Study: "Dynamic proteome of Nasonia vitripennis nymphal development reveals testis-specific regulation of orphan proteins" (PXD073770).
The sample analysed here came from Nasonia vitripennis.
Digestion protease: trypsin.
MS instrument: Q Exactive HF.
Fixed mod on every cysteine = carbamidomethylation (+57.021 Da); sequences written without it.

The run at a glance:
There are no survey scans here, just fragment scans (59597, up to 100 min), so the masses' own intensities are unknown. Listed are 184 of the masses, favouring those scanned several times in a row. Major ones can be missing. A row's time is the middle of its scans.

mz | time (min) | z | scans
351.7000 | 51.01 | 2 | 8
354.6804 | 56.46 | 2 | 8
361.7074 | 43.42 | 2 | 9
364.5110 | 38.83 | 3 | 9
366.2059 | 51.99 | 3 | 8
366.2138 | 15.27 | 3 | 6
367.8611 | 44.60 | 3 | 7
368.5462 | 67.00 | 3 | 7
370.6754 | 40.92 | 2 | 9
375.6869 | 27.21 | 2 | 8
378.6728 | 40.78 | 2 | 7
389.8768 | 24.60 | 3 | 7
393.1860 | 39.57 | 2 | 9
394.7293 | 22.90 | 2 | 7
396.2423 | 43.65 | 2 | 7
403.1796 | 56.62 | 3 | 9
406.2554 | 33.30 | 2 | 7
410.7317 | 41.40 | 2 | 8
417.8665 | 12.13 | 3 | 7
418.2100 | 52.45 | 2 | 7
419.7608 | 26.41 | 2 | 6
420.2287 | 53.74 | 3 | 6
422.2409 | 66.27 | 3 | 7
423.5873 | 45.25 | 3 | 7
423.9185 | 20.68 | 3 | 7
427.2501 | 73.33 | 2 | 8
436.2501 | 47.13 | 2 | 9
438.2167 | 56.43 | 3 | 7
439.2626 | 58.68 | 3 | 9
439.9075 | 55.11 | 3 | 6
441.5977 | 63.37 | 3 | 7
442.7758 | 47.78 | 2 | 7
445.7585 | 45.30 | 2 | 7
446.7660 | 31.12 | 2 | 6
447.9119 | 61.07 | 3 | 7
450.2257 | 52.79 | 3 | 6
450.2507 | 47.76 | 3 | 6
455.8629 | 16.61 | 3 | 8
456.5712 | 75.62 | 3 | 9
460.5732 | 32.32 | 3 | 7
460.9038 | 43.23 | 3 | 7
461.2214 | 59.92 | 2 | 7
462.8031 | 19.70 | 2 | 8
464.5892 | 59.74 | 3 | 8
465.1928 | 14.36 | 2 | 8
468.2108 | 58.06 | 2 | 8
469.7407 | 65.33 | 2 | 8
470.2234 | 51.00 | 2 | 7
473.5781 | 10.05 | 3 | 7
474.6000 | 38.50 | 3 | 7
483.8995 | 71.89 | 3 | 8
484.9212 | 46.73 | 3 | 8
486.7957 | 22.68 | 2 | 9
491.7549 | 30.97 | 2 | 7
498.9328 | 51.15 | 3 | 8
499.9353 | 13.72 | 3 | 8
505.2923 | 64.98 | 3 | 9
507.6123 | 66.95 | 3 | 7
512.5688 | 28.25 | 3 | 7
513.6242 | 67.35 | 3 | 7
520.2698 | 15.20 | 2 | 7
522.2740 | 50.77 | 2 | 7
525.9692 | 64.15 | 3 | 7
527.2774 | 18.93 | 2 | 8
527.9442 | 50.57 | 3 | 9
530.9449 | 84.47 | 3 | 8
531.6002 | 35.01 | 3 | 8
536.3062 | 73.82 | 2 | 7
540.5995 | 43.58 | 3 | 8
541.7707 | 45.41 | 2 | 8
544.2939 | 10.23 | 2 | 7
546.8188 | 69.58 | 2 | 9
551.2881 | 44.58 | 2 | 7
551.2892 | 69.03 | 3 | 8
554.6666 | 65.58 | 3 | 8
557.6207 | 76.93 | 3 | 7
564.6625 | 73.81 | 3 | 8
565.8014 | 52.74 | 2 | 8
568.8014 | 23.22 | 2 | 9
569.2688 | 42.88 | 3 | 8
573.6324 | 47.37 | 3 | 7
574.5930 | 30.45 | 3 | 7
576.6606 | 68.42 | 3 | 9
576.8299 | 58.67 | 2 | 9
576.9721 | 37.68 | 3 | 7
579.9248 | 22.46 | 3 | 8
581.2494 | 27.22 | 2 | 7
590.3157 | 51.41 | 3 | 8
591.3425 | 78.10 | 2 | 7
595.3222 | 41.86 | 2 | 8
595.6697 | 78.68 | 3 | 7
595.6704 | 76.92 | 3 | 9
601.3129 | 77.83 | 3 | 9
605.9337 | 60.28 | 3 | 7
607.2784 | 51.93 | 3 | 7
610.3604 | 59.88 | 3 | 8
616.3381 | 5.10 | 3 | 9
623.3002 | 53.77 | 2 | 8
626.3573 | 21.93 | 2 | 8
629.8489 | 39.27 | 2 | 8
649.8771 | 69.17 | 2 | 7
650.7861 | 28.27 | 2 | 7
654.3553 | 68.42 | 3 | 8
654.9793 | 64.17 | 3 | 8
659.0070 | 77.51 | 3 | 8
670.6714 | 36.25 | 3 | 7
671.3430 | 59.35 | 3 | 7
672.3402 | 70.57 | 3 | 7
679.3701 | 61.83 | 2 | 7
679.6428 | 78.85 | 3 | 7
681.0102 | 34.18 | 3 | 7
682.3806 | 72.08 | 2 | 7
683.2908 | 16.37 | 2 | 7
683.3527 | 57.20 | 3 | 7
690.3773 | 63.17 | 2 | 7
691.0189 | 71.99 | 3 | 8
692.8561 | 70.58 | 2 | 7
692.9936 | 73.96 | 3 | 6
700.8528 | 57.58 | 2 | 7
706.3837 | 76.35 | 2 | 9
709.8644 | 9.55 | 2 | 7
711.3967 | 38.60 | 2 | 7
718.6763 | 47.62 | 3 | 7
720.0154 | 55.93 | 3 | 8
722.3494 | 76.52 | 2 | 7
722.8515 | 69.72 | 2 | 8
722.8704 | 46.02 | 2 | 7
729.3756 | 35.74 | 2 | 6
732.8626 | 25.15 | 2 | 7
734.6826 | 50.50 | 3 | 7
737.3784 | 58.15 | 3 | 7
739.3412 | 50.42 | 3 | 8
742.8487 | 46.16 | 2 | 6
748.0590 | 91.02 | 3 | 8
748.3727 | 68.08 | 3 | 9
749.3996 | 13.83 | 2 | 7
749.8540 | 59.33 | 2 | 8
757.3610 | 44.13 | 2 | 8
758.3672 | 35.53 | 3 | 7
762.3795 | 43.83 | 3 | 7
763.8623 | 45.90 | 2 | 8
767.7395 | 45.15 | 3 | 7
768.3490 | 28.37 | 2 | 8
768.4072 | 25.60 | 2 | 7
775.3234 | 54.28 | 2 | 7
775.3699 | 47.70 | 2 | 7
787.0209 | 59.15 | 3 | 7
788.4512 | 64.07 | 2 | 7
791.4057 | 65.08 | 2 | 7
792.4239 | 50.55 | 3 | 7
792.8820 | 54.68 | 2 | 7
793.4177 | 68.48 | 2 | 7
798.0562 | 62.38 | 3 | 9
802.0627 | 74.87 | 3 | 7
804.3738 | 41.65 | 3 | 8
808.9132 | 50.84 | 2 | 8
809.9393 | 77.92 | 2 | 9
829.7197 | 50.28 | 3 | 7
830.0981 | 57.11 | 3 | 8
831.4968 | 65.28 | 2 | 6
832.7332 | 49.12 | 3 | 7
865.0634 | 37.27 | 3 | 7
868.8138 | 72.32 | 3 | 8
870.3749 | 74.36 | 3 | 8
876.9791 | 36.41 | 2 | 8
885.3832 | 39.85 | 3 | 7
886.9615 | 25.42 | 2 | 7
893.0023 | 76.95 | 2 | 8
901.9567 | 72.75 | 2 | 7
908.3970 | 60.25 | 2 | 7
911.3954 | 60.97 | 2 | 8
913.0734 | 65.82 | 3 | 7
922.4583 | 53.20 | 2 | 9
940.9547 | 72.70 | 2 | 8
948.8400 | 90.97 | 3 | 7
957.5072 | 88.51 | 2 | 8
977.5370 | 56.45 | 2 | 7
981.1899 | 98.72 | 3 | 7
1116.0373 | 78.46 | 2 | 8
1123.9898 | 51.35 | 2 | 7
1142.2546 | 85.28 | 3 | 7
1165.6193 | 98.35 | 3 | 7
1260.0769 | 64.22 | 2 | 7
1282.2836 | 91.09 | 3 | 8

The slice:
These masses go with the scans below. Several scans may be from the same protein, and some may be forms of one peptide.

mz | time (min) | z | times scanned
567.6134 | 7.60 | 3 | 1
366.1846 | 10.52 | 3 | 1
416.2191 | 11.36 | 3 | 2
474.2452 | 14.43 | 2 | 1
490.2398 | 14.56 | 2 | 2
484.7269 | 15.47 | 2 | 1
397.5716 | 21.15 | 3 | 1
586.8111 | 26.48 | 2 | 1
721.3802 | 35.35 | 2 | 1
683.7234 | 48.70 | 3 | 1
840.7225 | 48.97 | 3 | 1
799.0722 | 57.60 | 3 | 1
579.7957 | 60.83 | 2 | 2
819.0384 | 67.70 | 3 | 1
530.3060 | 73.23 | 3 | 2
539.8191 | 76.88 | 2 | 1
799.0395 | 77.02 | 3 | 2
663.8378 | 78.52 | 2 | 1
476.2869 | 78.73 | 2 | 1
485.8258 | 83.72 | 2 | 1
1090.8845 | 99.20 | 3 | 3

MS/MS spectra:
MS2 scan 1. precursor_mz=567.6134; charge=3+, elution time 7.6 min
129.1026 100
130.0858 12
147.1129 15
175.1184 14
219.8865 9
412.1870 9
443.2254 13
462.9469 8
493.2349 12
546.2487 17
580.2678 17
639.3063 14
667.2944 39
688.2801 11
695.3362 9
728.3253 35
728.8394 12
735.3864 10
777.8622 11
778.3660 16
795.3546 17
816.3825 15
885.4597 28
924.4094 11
Annotated peaks: {"y1-H2O": 129.1026, "y1-NH3": 130.0858, "y1": 147.1129, "y8++": 443.2254, "b5": 688.2801, "b12++": 728.3253, "b13++": 777.8622, "b13++ 13C": 778.3660, "b6": 816.3825, "y8": 885.4597}
Candidates: {"CRENQKPHNYGAVK": "strong, 85%"}
Source protein: Kazal-like domain-containing protein (A0A7M7TAS6)

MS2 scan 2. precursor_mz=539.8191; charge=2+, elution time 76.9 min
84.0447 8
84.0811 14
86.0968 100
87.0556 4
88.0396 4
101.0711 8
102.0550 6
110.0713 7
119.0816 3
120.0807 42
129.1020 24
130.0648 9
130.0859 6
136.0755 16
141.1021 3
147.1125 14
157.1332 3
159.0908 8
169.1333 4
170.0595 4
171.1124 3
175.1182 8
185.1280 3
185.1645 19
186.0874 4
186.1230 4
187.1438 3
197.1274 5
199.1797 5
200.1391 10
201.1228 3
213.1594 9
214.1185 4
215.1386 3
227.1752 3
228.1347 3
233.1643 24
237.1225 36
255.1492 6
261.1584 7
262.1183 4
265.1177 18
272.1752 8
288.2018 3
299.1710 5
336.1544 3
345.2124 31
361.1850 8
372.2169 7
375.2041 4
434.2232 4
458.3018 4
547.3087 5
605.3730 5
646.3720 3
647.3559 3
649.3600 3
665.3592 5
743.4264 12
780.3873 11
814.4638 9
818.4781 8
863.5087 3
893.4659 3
Annotated peaks: {"imm(K-NH3)": 84.0811, "imm(L/I)": 86.0968, "imm(N)": 87.0556, "imm(F)": 120.0807, "y1-H2O": 129.1020, "y1-NH3": 130.0859, "y1": 147.1125, "internal NV-CO": 186.1230, "internal NV": 214.1185, "a2": 233.1643, "b2": 261.1584, "internal FN": 262.1183, "y3": 345.2124, "internal FNV": 361.1850, "b3": 375.2041, "y4": 458.3018, "y5": 605.3730, "b7-NH3": 814.4638, "y7": 818.4781}
Candidates: {"LFNVFIPTK": "very strong, 99%"}
Source protein: Vitellogenin domain-containing protein (A0A7M7G6M5)

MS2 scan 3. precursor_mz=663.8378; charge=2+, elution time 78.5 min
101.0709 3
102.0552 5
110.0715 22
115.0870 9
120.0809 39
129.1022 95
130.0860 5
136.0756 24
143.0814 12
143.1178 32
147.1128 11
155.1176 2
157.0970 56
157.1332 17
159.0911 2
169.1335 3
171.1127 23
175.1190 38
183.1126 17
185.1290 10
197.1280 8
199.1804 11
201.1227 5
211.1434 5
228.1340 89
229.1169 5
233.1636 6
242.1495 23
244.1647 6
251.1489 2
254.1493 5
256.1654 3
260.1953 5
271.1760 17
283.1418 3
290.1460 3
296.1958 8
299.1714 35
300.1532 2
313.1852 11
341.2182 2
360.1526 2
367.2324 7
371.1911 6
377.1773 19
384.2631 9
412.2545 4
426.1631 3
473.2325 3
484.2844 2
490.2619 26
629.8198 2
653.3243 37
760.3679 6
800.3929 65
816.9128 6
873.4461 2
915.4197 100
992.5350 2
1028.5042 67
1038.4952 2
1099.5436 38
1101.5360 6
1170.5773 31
Annotated peaks: {"internal AA-CO": 115.0870, "imm(F)": 120.0809, "a2": 129.1022, "imm(Y)": 136.0756, "internal AA": 143.0814, "internal VA-CO": 143.1178, "b2": 157.0970, "internal AL-CO": 157.1332, "internal VA": 171.1127, "y1": 175.1190, "internal LS-H2O": 183.1126, "internal AL": 185.1290, "internal LS": 201.1227, "b3": 228.1340, "internal LD": 229.1169, "internal VAA": 242.1495, "internal AAL": 256.1654, "a4": 271.1760, "y2": 290.1460, "b4": 299.1714, "internal ALD": 300.1532, "y3-NH3": 360.1526, "internal AALD": 371.1911, "y3": 377.1773, "a5": 384.2631, "b5": 412.2545, "internal DFY": 426.1631, "y4-NH3": 473.2325, "y4": 490.2619, "y5": 653.3243, "y6": 800.3929, "y7": 915.4197, "y8": 1028.5042, "y9": 1099.5436, "y10": 1170.5773}
Candidates: {"GVAALDFYLSDR": "very strong, 99%"}
Source protein: Elongation factor 1-beta (A0A7M7G5E6)

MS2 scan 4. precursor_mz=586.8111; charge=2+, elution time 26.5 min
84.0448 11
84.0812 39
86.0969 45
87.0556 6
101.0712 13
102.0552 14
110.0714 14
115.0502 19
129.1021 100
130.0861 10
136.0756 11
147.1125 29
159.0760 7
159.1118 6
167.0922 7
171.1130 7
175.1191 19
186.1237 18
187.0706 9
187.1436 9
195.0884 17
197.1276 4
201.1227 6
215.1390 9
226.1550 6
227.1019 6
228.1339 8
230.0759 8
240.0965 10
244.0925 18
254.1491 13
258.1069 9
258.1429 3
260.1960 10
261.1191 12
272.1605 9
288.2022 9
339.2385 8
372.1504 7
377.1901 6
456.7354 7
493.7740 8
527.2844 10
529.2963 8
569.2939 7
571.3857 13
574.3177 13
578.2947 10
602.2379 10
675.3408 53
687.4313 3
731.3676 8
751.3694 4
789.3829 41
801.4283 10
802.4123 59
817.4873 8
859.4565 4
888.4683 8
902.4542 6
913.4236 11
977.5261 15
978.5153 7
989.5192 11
Annotated peaks: {"imm(K-NH3)": 84.0812, "imm(L/I)": 86.0969, "y1-H2O": 129.1021, "y1-NH3": 130.0861, "y1": 147.1125, "a2": 159.0760, "b2": 187.0706, "b3": 244.0925, "y2": 260.1960, "y9++": 493.7740, "y10++": 529.2963, "y5": 571.3857, "prec-NH3++": 578.2947, "b6": 602.2379, "y7": 801.4283, "b9": 913.4236}
Candidates: {"DAGKDDPTLIK": "very strong, 99%"}
Source protein: Protein MIX23 (A0A7M7G3U3)

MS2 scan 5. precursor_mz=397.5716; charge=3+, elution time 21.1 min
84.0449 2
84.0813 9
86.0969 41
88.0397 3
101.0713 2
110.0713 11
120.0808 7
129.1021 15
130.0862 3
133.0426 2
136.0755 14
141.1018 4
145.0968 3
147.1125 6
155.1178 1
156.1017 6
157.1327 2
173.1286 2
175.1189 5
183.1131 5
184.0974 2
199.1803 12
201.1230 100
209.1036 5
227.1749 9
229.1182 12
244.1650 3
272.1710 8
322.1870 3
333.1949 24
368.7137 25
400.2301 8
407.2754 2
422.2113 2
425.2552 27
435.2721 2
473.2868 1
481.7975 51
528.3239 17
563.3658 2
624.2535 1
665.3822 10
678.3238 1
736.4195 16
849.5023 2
Annotated peaks: {"imm(Q-NH3)": 84.0449, "imm(K-NH3)": 84.0813, "imm(L/I)": 86.0969, "a1": 88.0397, "imm(Q)": 101.0713, "imm(H)": 110.0713, "y1": 175.1189, "internal II-CO": 199.1803, "a2": 201.1230, "internal AH": 209.1036, "internal II": 227.1749, "b2": 229.1182, "y2": 272.1710, "internal LAH": 322.1870, "y5++": 333.1949, "y6++": 368.7137, "y3": 400.2301, "y7++": 425.2552, "internal ILAH": 435.2721, "y8-NH3++": 473.2868, "y8++": 481.7975, "y4": 528.3239, "y5": 665.3822, "y6": 736.4195, "y7": 849.5023}
Candidates: {"DIILAHKQPR": "very strong, 99%"}
Source protein: Dipeptidyl peptidase 3 (100117644, A0A7M7H393)

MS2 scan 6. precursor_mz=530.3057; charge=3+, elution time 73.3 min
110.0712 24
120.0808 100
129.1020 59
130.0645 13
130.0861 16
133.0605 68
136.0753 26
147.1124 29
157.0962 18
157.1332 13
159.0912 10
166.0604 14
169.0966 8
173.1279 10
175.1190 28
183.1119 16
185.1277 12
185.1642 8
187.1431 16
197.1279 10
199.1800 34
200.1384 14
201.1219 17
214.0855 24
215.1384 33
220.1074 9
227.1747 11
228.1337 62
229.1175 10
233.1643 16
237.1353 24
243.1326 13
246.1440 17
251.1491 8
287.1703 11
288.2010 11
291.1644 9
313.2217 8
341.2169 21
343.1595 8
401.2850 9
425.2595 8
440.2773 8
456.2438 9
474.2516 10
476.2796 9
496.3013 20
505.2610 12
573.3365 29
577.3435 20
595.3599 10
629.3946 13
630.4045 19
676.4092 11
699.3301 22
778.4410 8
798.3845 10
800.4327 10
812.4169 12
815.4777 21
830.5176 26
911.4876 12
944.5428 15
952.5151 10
Annotated peaks: no assignments
Candidates: no reliable match

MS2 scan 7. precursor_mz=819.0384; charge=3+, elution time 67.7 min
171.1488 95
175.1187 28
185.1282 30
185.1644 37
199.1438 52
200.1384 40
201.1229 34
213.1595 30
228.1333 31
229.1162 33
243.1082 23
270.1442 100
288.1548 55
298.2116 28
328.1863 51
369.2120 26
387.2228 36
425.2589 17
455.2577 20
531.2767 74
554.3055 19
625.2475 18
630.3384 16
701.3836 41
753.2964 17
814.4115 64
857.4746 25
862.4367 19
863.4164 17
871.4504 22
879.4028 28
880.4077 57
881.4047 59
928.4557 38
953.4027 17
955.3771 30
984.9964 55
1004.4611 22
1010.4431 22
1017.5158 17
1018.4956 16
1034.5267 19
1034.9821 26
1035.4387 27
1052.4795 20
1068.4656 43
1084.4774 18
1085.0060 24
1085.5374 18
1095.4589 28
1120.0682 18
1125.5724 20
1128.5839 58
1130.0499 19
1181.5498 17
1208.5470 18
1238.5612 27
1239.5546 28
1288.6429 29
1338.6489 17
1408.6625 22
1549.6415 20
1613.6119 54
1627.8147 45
Annotated peaks: {"b3-H2O": 270.1442, "b3": 288.1548, "b4-H2O": 369.2120, "b4": 387.2228, "y5": 625.2475, "y18-CH4SO++": 1052.4795, "y18++": 1084.4774, "b12-NH3": 1338.6489, "y13": 1613.6119}
Candidates: {"SSIVIDVKPWDDETNMSDM[Oxidation]EK": "weak, 55%"}
Source protein: Elongation factor 1-beta (A0A7M7G5E6), if the peptide is right

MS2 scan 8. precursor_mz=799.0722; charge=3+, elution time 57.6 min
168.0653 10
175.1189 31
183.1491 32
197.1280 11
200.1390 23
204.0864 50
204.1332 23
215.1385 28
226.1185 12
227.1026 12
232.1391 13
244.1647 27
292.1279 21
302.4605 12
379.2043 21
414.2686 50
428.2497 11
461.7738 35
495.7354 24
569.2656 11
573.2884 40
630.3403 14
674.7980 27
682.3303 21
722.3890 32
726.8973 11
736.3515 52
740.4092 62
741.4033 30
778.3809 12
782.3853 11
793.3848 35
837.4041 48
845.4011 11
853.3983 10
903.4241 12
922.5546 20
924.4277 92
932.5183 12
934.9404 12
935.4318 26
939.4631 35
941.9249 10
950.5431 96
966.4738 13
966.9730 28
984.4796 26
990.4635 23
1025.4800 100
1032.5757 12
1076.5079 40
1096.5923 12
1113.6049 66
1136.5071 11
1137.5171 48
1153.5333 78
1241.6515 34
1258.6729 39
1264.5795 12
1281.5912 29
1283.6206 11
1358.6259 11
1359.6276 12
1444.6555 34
Annotated peaks: {"y2": 204.1332, "y4": 414.2686, "b8++": 495.7354, "b9++": 569.2656, "b11++": 682.3303, "prec-NH3+++": 793.3848, "b7": 853.3983, "b16++": 941.9249, "y17++": 966.4738, "y17++ 13C": 966.9730, "b8": 990.4635, "y10": 1032.5757, "b9": 1137.5171, "y12-NH3": 1241.6515, "y12": 1258.6729}
Candidates: {"YTAKPYEHFPEYGVAEVPIGK": "strong, 90%"}
Source protein: 39S ribosomal protein L1, mitochondrial (A0A7M7LJM4)
Apparently also in the isolation window: ELNLRNPIYQQTSTYGHFGR, 3+, precursor 798.74. Ions: y1 175.1189, y2 232.1391, y3 379.2043, y5 573.2884, y6 736.3515, y8 924.4277, y9 1025.4800, b9 1113.6049, y10 1153.5333, y11 1281.5912, y12 1444.6555

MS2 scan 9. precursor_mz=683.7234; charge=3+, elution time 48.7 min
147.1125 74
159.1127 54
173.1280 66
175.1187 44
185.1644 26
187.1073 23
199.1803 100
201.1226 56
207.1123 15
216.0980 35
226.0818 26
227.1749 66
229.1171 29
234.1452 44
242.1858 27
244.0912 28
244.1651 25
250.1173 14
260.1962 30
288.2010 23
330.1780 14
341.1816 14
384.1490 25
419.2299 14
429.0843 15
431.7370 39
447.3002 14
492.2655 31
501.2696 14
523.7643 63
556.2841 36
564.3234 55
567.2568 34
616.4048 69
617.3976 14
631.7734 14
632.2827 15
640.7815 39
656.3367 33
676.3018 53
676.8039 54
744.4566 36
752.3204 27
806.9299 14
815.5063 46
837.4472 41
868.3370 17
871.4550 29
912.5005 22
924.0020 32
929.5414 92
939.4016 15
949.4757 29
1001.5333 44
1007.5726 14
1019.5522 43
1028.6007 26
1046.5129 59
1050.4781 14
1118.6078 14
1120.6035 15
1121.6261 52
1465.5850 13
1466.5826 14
Annotated peaks: {"y1": 147.1125, "b2": 242.1858, "y2": 260.1962, "b9-H2O++": 501.2696, "y6": 616.4048, "y7": 744.4566, "y8": 815.5063, "y9-NH3": 912.5005, "y9": 929.5414, "b9-H2O": 1001.5333, "b9": 1019.5522, "y10": 1028.6007, "b10": 1118.6078}
Candidates: {"KIFVQSNTTVNAQGTVVLK via the M+2 peak": "strong, 90%"}
Source protein: Dipeptidyl peptidase 3 (100117644, A0A7M7H393)

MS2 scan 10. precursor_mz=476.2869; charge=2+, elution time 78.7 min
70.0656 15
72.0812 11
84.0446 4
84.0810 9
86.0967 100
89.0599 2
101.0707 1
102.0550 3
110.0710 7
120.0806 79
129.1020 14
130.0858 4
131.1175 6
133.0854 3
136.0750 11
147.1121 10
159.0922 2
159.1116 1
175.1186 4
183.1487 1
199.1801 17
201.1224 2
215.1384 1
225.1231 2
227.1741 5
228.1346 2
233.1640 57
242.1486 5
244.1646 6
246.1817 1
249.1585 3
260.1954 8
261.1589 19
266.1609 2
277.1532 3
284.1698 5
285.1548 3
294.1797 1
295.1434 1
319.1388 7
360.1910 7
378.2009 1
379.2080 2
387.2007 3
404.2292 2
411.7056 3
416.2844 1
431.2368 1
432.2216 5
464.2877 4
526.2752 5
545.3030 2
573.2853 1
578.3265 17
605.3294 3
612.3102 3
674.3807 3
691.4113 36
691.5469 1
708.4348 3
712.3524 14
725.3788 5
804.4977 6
Annotated peaks: {"imm(K-NH3)": 84.0810, "imm(L/I)": 86.0967, "imm(F)": 120.0806, "y1-H2O": 129.1020, "y1-NH3": 130.0858, "y1": 147.1121, "internal LI-CO": 199.1801, "internal LI": 227.1741, "internal IN": 228.1346, "a2": 233.1640, "y2": 260.1954, "b2": 261.1589, "internal ING": 285.1548, "internal NGF": 319.1388, "internal INGF": 432.2216, "y4": 464.2877, "b5": 545.3030, "y5": 578.3265, "y6-NH3": 674.3807, "y6": 691.4113, "y7": 804.4977}
Candidates: {"FLINGFLK": "very strong, 99%"}
Source protein: Vitellogenin domain-containing protein (A0A7M7G6M5)

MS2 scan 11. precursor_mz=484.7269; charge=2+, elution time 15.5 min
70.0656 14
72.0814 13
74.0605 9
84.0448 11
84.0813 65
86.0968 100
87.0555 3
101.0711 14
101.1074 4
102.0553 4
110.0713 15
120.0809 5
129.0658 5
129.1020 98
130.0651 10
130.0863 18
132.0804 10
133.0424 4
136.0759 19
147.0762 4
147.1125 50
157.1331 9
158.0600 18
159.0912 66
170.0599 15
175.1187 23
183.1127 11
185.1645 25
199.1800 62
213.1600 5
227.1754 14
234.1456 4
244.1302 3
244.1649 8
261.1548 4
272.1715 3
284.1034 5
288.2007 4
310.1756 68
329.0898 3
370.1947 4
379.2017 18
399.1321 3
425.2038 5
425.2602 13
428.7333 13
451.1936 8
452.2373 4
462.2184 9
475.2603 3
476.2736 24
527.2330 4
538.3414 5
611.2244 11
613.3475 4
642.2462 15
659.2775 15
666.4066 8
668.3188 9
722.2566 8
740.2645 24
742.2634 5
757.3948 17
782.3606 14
Annotated peaks: {"imm(K-NH3)": 84.0813, "imm(N)": 87.0555, "imm(K)": 101.1074, "y1-H2O": 129.1020, "y1-NH3": 130.0863, "imm(Y)": 136.0759, "y1": 147.1125, "imm(W)": 159.0912, "b2-NH3": 284.1034, "y2": 310.1756, "b3-NH3": 399.1321, "y3": 425.2038, "b5-NH3": 642.2462, "b5": 659.2775, "y5": 668.3188, "y6": 782.3606}
Candidates: {"WNDKDYK": "very strong, 99%"}
Source protein: Small ribosomal subunit protein uS12 (100118869, A0A7M7G2H5)

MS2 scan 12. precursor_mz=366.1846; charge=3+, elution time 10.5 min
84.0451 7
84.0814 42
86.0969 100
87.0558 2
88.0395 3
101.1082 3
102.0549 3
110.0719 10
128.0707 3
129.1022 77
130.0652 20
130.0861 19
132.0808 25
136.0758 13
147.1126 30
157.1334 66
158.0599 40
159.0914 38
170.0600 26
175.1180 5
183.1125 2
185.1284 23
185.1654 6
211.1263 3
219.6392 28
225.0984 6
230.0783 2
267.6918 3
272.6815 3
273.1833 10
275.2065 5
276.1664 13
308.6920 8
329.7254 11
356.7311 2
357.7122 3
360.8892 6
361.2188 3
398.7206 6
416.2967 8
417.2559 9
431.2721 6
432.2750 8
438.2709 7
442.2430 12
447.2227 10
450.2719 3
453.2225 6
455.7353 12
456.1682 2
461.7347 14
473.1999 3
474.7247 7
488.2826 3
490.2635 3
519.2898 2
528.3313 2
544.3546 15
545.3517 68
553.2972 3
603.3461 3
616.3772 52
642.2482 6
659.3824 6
Compared with scan 11, the neutral mass is about 128.09 Da heavier. The peaks in common include that scan's y1. Shifted by that mass: scan 11's y2 to 438.2709 (y3 here), y3 to 553.2972 (y4 here).
Annotated peaks: {"imm(K-NH3)": 84.0814, "imm(N)": 87.0558, "imm(D)": 88.0395, "imm(K)": 101.1082, "y1-H2O": 129.1022, "y1-NH3": 130.0861, "imm(Y)": 136.0758, "y1": 147.1126, "imm(W)": 159.0914, "y3-NH3++": 211.1263, "y3++": 219.6392, "y2": 275.2065, "y3": 438.2709, "y7-NH3++": 447.2227, "y7++": 455.7353, "y4": 553.2972, "b5-NH3": 642.2482}
Candidates: {"WNDKDYKK": "very strong, 99%"}
Source protein: Small ribosomal subunit protein uS12 (100118869, A0A7M7G2H5)

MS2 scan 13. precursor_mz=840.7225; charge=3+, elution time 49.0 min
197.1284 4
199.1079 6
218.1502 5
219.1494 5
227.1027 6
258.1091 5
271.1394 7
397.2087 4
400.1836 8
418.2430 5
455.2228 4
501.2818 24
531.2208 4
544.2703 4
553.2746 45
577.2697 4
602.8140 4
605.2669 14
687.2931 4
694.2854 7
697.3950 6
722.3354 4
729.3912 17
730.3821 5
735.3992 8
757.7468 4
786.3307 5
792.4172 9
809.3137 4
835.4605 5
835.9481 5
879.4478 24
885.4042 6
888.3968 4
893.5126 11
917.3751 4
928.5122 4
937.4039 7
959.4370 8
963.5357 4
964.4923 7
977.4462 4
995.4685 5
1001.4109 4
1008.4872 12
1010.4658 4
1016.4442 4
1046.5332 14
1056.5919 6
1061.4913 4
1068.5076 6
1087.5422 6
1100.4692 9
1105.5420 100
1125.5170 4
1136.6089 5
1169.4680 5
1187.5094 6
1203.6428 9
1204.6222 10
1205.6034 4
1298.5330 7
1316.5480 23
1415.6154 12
Annotated peaks: {"internal VP": 197.1284, "internal PE-CO": 199.1079, "y2": 218.1502, "internal PE": 227.1027, "internal QE": 258.1091, "b3": 271.1394, "b4": 400.1836, "y4": 501.2818, "b5": 531.2208, "y10-H2O++": 544.2703, "y10++": 553.2746, "y11++": 602.8140, "internal PESGPH": 605.2669, "b6": 694.2854, "y6": 735.3992, "y7": 792.4172, "b7": 809.3137, "y8": 879.4478, "b8": 937.4039, "y17++": 995.4685, "y9": 1008.4872, "y10-H2O": 1087.5422, "b9": 1100.4692, "y10": 1105.5420, "y19++": 1125.5170, "b10": 1187.5094, "y11": 1204.6222, "b11-H2O": 1298.5330, "b11": 1316.5480, "b12": 1415.6154}
Candidates: {"AAQEMYDKYSEVPESGPHPWAK": "very strong, 99%"}
Source protein: Dipeptidyl peptidase 3 (100117644, A0A7M7H393)

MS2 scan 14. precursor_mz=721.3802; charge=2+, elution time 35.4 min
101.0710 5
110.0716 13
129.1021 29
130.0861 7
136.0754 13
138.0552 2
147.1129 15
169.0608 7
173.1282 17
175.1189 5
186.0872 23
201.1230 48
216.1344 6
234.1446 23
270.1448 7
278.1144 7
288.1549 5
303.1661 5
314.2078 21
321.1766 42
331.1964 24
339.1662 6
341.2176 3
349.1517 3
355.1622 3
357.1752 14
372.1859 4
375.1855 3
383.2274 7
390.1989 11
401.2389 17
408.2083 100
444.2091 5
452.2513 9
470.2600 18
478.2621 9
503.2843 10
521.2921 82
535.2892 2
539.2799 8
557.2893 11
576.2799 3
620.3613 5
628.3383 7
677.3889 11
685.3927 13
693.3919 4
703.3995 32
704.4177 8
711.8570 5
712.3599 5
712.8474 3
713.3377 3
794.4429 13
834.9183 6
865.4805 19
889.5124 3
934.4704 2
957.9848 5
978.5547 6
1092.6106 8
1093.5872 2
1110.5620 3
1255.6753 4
Annotated peaks: no assignments
Candidates: unidentified

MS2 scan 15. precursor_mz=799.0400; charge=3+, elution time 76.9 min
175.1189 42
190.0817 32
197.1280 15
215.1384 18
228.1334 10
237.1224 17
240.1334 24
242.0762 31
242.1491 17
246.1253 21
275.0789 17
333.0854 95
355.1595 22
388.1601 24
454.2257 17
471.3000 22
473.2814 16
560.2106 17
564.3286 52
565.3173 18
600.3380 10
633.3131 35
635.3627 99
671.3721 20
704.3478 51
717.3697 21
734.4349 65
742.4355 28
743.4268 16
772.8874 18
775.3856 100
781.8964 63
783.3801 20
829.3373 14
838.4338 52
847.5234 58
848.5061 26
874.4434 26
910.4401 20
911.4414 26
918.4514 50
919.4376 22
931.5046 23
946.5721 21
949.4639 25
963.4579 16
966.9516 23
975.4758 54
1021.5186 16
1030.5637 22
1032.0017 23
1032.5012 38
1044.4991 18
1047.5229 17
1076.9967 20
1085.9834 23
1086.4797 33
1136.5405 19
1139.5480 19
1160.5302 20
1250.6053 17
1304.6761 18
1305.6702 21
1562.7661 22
Annotated peaks: {"internal LN": 228.1334, "internal NC": 275.0789, "b3": 333.0854, "b5": 560.2106, "y5": 564.3286, "y6": 635.3627, "y13++": 717.3697, "y7": 734.4349, "y14-H2O++": 772.8874, "y14++": 781.8964, "y15++": 838.4338, "y8": 847.5234, "y16++": 918.4514, "y9": 946.5721, "y17-NH3++": 966.9516, "y17++": 975.4758, "y18++": 1032.0017, "y18++ 13C": 1032.5012, "y12": 1304.6761, "y12 13C": 1305.6702, "y14": 1562.7661}
Candidates: {"DGCLNCIEENDEVLVAGFGRK": "very strong, 99%"}
Source protein: Small ribosomal subunit protein uS12 (100118869, A0A7M7G2H5)

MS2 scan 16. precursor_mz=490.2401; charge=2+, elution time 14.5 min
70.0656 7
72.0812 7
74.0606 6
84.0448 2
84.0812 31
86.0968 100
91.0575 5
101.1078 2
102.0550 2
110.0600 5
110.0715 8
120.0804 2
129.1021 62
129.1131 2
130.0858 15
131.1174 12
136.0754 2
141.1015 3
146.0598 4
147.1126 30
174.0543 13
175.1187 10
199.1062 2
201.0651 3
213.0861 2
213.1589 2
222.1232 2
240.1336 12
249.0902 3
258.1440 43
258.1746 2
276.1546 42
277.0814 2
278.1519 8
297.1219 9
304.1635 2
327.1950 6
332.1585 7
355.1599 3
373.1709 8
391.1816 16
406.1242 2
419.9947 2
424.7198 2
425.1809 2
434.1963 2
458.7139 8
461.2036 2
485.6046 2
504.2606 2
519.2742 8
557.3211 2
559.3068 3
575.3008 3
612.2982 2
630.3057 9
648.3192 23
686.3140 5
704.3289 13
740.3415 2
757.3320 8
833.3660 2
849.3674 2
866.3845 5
Annotated peaks: {"imm(E-H2O)": 84.0448, "imm(K-NH3)": 84.0812, "imm(L/I)": 86.0968, "imm(K)": 101.1078, "imm(E)": 102.0550, "y1-H2O": 129.1021, "y1-NH3": 130.0858, "y1": 147.1126, "y2-H2O": 258.1440, "y2": 276.1546, "a2": 304.1635, "b2": 332.1585, "y3-H2O": 373.1709, "y3": 391.1816, "y6-NH3++": 425.1809, "b3": 461.2036, "y4": 519.2742, "y5-H2O": 630.3057, "y5": 648.3192, "b5-H2O": 686.3140, "b5": 704.3289, "b6": 833.3660, "y6-NH3": 849.3674, "y6": 866.3845}
Candidates: {"LW[Dioxidation]EKDEK": "strong, 90%"}
Source protein: Dipeptidyl peptidase 3 (100117644, A0A7M7H393)

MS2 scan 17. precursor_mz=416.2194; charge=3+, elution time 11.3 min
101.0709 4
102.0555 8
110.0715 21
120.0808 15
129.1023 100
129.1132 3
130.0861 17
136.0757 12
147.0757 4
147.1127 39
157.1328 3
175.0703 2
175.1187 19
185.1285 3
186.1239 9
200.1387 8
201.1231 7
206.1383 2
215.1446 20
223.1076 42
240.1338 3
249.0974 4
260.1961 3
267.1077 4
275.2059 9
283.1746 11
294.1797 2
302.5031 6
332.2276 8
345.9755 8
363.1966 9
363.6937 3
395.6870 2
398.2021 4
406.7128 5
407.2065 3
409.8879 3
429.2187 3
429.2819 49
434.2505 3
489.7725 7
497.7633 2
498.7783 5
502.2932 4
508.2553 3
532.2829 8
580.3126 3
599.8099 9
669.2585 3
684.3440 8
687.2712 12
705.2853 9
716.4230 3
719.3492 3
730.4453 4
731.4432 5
Annotated peaks: {"imm(E)": 102.0555, "imm(H)": 110.0715, "y1-H2O": 129.1023, "y1-NH3": 130.0861, "imm(Y)": 136.0757, "y1": 147.1127, "internal GK": 186.1239, "y4++": 215.1446, "a2": 223.1076, "internal EH-H2O": 249.0974, "internal EH": 267.1077, "y2": 275.2059, "internal PGK": 283.1746, "y3": 332.2276, "y4": 429.2819, "y8++": 434.2505, "y9-H2O++": 489.7725, "y9++": 498.7783, "y10++": 580.3126, "b6-H2O": 687.2712, "b6": 705.2853, "y7": 730.4453}
Candidates: {"SYEHSTLPGKK": "very strong, 99%"}
Source protein: Elongation factor 1-beta (A0A7M7G5E6)

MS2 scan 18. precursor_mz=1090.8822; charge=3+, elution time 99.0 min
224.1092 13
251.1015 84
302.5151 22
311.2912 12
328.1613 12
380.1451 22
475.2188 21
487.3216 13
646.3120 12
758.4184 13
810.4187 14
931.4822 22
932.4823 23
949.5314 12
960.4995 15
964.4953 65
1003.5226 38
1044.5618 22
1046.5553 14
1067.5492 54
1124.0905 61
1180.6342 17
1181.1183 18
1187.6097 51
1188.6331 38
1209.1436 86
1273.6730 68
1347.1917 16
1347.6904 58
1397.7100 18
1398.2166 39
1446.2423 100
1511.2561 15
Annotated peaks: {"b2": 251.1015, "b3": 380.1451, "internal EPTF": 475.2188, "y4": 487.3216, "y14++": 810.4187, "y25+++": 964.4953, "y9": 1003.5226, "y18++": 1067.5492, "y19++": 1124.0905, "y20++": 1180.6342, "y11": 1187.6097, "y21++": 1209.1436, "y22++": 1273.6730, "y23++": 1347.1917, "y24++": 1397.7100, "y24++ 13C": 1398.2166, "y25++": 1446.2423}
Candidates: {"SYEPTFEGLIQSWIERFPSSNVSENLLK": "strong, 90%"}
Source protein: Dipeptidyl peptidase 3 (100117644, A0A7M7H393)

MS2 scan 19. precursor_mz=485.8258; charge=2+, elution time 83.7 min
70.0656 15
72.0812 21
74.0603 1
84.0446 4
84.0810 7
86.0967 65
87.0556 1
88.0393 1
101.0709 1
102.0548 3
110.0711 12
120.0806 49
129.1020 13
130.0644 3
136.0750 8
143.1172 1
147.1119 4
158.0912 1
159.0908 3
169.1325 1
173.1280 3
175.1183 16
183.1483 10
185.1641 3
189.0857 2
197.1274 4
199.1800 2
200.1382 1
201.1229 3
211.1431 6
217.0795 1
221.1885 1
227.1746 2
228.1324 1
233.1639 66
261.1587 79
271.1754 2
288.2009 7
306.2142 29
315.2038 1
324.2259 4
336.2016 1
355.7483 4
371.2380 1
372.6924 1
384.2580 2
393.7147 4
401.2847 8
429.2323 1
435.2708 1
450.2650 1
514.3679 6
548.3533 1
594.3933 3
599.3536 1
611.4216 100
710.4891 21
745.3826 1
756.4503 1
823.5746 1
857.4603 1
Annotated peaks: {"imm(P)": 70.0656, "imm(V)": 72.0812, "imm(L/I)": 86.0967, "imm(F)": 120.0806, "y1-NH3": 158.0912, "internal VP-CO": 169.1325, "y1": 175.1183, "internal PI-CO": 183.1483, "internal VP": 197.1274, "internal IL-CO": 199.1800, "internal PI": 211.1431, "internal IL": 227.1746, "a2": 233.1639, "b2": 261.1587, "y2-NH3": 271.1754, "y2": 288.2009, "y5++": 306.2142, "internal PIL": 324.2259, "y6++": 355.7483, "y3-NH3": 384.2580, "y3": 401.2847, "y4": 514.3679, "y5-NH3": 594.3933, "y5": 611.4216, "y6": 710.4891, "y7": 823.5746}
Candidates: {"FLVPILLR": "very strong, 99%"}
Source protein: Vitellogenin domain-containing protein (A0A7M7G6M5)

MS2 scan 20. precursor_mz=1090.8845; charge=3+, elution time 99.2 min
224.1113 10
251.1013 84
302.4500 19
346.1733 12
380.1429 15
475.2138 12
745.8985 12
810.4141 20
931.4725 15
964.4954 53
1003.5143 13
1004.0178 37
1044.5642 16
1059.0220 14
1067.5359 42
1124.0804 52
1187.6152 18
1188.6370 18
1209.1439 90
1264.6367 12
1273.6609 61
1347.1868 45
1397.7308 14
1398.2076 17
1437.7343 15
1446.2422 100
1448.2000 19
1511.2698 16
The same precursor as scan 18 and at about the same time. The peaks in common include that scan's y18++, y19++, y21++, y22++, y23++, y24++, y25++ and y25+++.
Annotated peaks: {"b2": 251.1013, "internal PTF": 346.1733, "b3": 380.1429, "internal EPTF": 475.2138, "y13++": 745.8985, "y14++": 810.4141, "y25+++": 964.4954, "y17++": 1003.5143, "y18-NH3++": 1059.0220, "y18++": 1067.5359, "y19++": 1124.0804, "y11": 1187.6152, "y21++": 1209.1439, "y22-H2O++": 1264.6367, "y22++": 1273.6609, "y23++": 1347.1868, "y24++": 1397.7308, "y25-NH3++": 1437.7343, "y25++": 1446.2422}
Candidates: {"SYEPTFEGLIQSWIERFPSSNVSENLLK": "strong, 90%"}
Source protein: Dipeptidyl peptidase 3 (100117644, A0A7M7H393)

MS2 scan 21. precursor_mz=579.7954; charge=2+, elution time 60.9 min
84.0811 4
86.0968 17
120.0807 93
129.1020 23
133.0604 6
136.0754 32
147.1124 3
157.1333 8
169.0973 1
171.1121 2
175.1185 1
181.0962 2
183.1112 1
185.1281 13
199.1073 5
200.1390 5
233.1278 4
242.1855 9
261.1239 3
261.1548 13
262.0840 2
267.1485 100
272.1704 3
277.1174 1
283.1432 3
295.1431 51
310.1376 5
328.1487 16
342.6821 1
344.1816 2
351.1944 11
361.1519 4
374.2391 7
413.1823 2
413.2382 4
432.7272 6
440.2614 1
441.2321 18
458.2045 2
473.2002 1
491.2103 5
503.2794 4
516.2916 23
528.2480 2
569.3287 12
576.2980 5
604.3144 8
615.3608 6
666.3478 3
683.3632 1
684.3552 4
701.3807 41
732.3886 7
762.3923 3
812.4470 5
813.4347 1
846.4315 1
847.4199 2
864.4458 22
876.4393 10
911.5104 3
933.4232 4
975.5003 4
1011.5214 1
Annotated peaks: {"imm(K-NH3)": 84.0811, "imm(L/I)": 86.0968, "imm(F)": 120.0807, "y1": 133.0604, "imm(Y)": 136.0754, "internal PT-CO": 171.1121, "internal PT-H2O": 181.0962, "internal PT": 199.1073, "internal YP-CO": 233.1278, "internal LK": 242.1855, "internal YP": 261.1239, "y2": 261.1548, "a2": 267.1485, "b2": 295.1431, "internal PTE-H2O": 310.1376, "internal PTE": 328.1487, "y6-NH3++": 342.6821, "internal TEL": 344.1816, "y6++": 351.1944, "y3": 374.2391, "y7++": 432.7272, "internal PTEL": 441.2321, "b3": 458.2045, "internal YPTE": 491.2103, "y4": 503.2794, "internal PTELK": 569.3287, "y6-NH3": 684.3552, "y6": 701.3807, "y7-H2O": 846.4315, "y7-NH3": 847.4199, "y7": 864.4458}
Candidates: {"FFYPTELKN": "very strong, 99%"}
Source protein: Dipeptidyl peptidase 3 (100117644, A0A7M7H393)

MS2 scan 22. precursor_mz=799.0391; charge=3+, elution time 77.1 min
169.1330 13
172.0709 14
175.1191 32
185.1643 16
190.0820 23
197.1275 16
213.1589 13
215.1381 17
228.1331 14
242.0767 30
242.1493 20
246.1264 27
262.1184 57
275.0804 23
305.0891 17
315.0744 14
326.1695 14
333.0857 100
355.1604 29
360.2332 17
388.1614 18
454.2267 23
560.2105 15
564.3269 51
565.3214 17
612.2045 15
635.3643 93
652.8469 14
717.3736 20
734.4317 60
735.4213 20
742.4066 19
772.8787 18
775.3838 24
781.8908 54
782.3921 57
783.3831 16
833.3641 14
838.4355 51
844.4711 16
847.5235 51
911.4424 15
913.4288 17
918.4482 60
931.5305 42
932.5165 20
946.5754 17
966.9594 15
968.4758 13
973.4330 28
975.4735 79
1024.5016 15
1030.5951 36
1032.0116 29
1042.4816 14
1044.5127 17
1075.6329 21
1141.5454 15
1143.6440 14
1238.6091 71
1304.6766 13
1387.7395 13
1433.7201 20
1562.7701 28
Same precursor as scan 15 and at about the same time. The peaks in common include that scan's y12, y13++, y14, y14++, y15++, y16++, y17++ and y18++.
Annotated peaks: {"internal VL-CO": 185.1643, "internal VL": 213.1589, "internal LN": 228.1331, "internal GFG": 262.1184, "internal NC": 275.0804, "a3": 305.0891, "b3-H2O": 315.0744, "b3": 333.0857, "y3": 360.2332, "internal CLN": 388.1614, "b5": 560.2105, "y5": 564.3269, "y6": 635.3643, "y12++": 652.8469, "y13++": 717.3736, "y7": 734.4317, "y14-H2O++": 772.8787, "y14++": 781.8908, "y14++ 13C": 782.3921, "y15++": 838.4355, "y8": 847.5235, "y16++": 918.4482, "y9": 946.5754, "y17-NH3++": 966.9594, "y17++": 975.4735, "y18++": 1032.0116, "y10": 1075.6329, "y12": 1304.6766, "y13": 1433.7201, "y14": 1562.7701}
Candidates: {"DGCLNCIEENDEVLVAGFGRK": "very strong, 99%"}
Source protein: Small ribosomal subunit protein uS12 (100118869, A0A7M7G2H5)

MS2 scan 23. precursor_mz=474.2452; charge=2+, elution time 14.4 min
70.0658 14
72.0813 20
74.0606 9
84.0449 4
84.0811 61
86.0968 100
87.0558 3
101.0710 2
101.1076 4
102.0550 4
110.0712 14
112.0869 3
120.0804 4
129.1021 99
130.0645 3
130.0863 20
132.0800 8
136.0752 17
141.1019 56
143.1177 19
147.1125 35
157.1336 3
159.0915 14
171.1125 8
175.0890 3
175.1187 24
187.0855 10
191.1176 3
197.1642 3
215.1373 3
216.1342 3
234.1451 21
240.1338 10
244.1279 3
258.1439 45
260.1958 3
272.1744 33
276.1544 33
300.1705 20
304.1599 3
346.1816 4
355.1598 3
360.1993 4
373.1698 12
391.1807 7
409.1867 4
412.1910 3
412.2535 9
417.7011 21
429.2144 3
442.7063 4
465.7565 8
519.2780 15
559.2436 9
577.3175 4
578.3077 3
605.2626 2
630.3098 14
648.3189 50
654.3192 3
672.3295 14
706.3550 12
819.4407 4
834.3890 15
Against scan 16, the neutral mass is about 31.99 Da lighter. Shared peaks include scan 16's y1, y2, y3, y4 and y5. Shifted by that mass: that scan's b2 to 300.1705, b3 to 429.2144, b5 to 672.3295, y6 to 834.3890.
Annotated peaks: {"imm(E-H2O)": 84.0449, "imm(K-NH3)": 84.0811, "imm(L/I)": 86.0968, "imm(K)": 101.1076, "imm(E)": 102.0550, "y1-H2O": 129.1021, "y1-NH3": 130.0863, "y1": 147.1125, "imm(W)": 159.0915, "internal KD-CO": 216.1342, "internal KD": 244.1279, "y2-H2O": 258.1439, "a2": 272.1744, "y2": 276.1544, "b2": 300.1705, "y3-H2O": 373.1698, "y3": 391.1807, "y6-NH3++": 409.1867, "y6++": 417.7011, "b3": 429.2144, "y4": 519.2780, "y5-H2O": 630.3098, "y5": 648.3189, "b5-H2O": 654.3192, "b5": 672.3295, "y6": 834.3890}
Candidates: {"LWEKDEK": "very strong, 99%"}
Source protein: Dipeptidyl peptidase 3 (100117644, A0A7M7H393)

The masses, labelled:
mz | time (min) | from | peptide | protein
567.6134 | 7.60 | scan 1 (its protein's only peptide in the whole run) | CRENQKPHNYGAVK | Kazal-like domain-containing protein (A0A7M7TAS6) (rests on one peptide)
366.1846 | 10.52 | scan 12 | WNDKDYKK | Small ribosomal subunit protein uS12 (A0A7M7G2H5)
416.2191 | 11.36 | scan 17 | SYEHSTLPGKK | Elongation factor 1-beta (A0A7M7G5E6)
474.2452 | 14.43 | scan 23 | LWEKDEK | Dipeptidyl peptidase 3 (A0A7M7H393)
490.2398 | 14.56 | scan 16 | LW[Dioxidation]EKDEK | Dipeptidyl peptidase 3 (A0A7M7H393)
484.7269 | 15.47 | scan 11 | WNDKDYK | Small ribosomal subunit protein uS12 (A0A7M7G2H5)
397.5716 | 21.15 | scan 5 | DIILAHKQPR | Dipeptidyl peptidase 3 (A0A7M7H393)
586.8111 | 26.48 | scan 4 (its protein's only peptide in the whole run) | DAGKDDPTLIK | Protein MIX23 (A0A7M7G3U3) (rests on one peptide)
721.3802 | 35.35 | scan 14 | unlabelled | -
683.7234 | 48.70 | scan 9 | KIFVQSNTTVNAQGTVVLK via the M+2 peak | Dipeptidyl peptidase 3 (A0A7M7H393)
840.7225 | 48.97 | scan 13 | AAQEMYDKYSEVPESGPHPWAK | Dipeptidyl peptidase 3 (A0A7M7H393)
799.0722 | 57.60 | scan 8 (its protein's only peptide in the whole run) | YTAKPYEHFPEYGVAEVPIGK | 39S ribosomal protein L1, mitochondrial (A0A7M7LJM4) (rests on one peptide)
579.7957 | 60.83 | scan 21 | FFYPTELKN | Dipeptidyl peptidase 3 (A0A7M7H393)
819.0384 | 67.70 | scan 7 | SSIVIDVKPWDDETNMSDM[Oxidation]EK (uncertain) | Elongation factor 1-beta (A0A7M7G5E6), if the peptide is right
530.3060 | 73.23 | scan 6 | unlabelled | -
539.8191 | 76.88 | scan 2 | LFNVFIPTK | Vitellogenin domain-containing protein (A0A7M7G6M5)
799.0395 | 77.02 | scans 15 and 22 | DGCLNCIEENDEVLVAGFGRK | Small ribosomal subunit protein uS12 (A0A7M7G2H5)
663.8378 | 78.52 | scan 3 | GVAALDFYLSDR | Elongation factor 1-beta (A0A7M7G5E6)
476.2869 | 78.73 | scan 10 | FLINGFLK | Vitellogenin domain-containing protein (A0A7M7G6M5)
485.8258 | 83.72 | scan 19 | FLVPILLR | Vitellogenin domain-containing protein (A0A7M7G6M5)
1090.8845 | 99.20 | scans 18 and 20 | SYEPTFEGLIQSWIERFPSSNVSENLLK | Dipeptidyl peptidase 3 (A0A7M7H393)

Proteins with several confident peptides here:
- Scans 2, 10 and 19: 3 peptides of Vitellogenin domain-containing protein (A0A7M7G6M5). These scans cover residues 55-62, 536-543 and 879-887 of its 1448 residues.
- Scans 3 and 17: 2 peptides of Elongation factor 1-beta (A0A7M7G5E6). These scans cover residues 11-22 and 61-71 of its 218 residues. Scan 7 may belong here too.
- Scans 5, 9, 13, 16, 18, 20, 21 and 23: 6 peptides of Dipeptidyl peptidase 3 (100117644, A0A7M7H393). These scans cover residues 685-706 and 709-781 of its 781 residues.
- Scans 11, 12, 15 and 22: 3 peptides of Small ribosomal subunit protein uS12 (100118869, A0A7M7G2H5). These scans cover residues 22-29 and 88-108 of its 143 residues.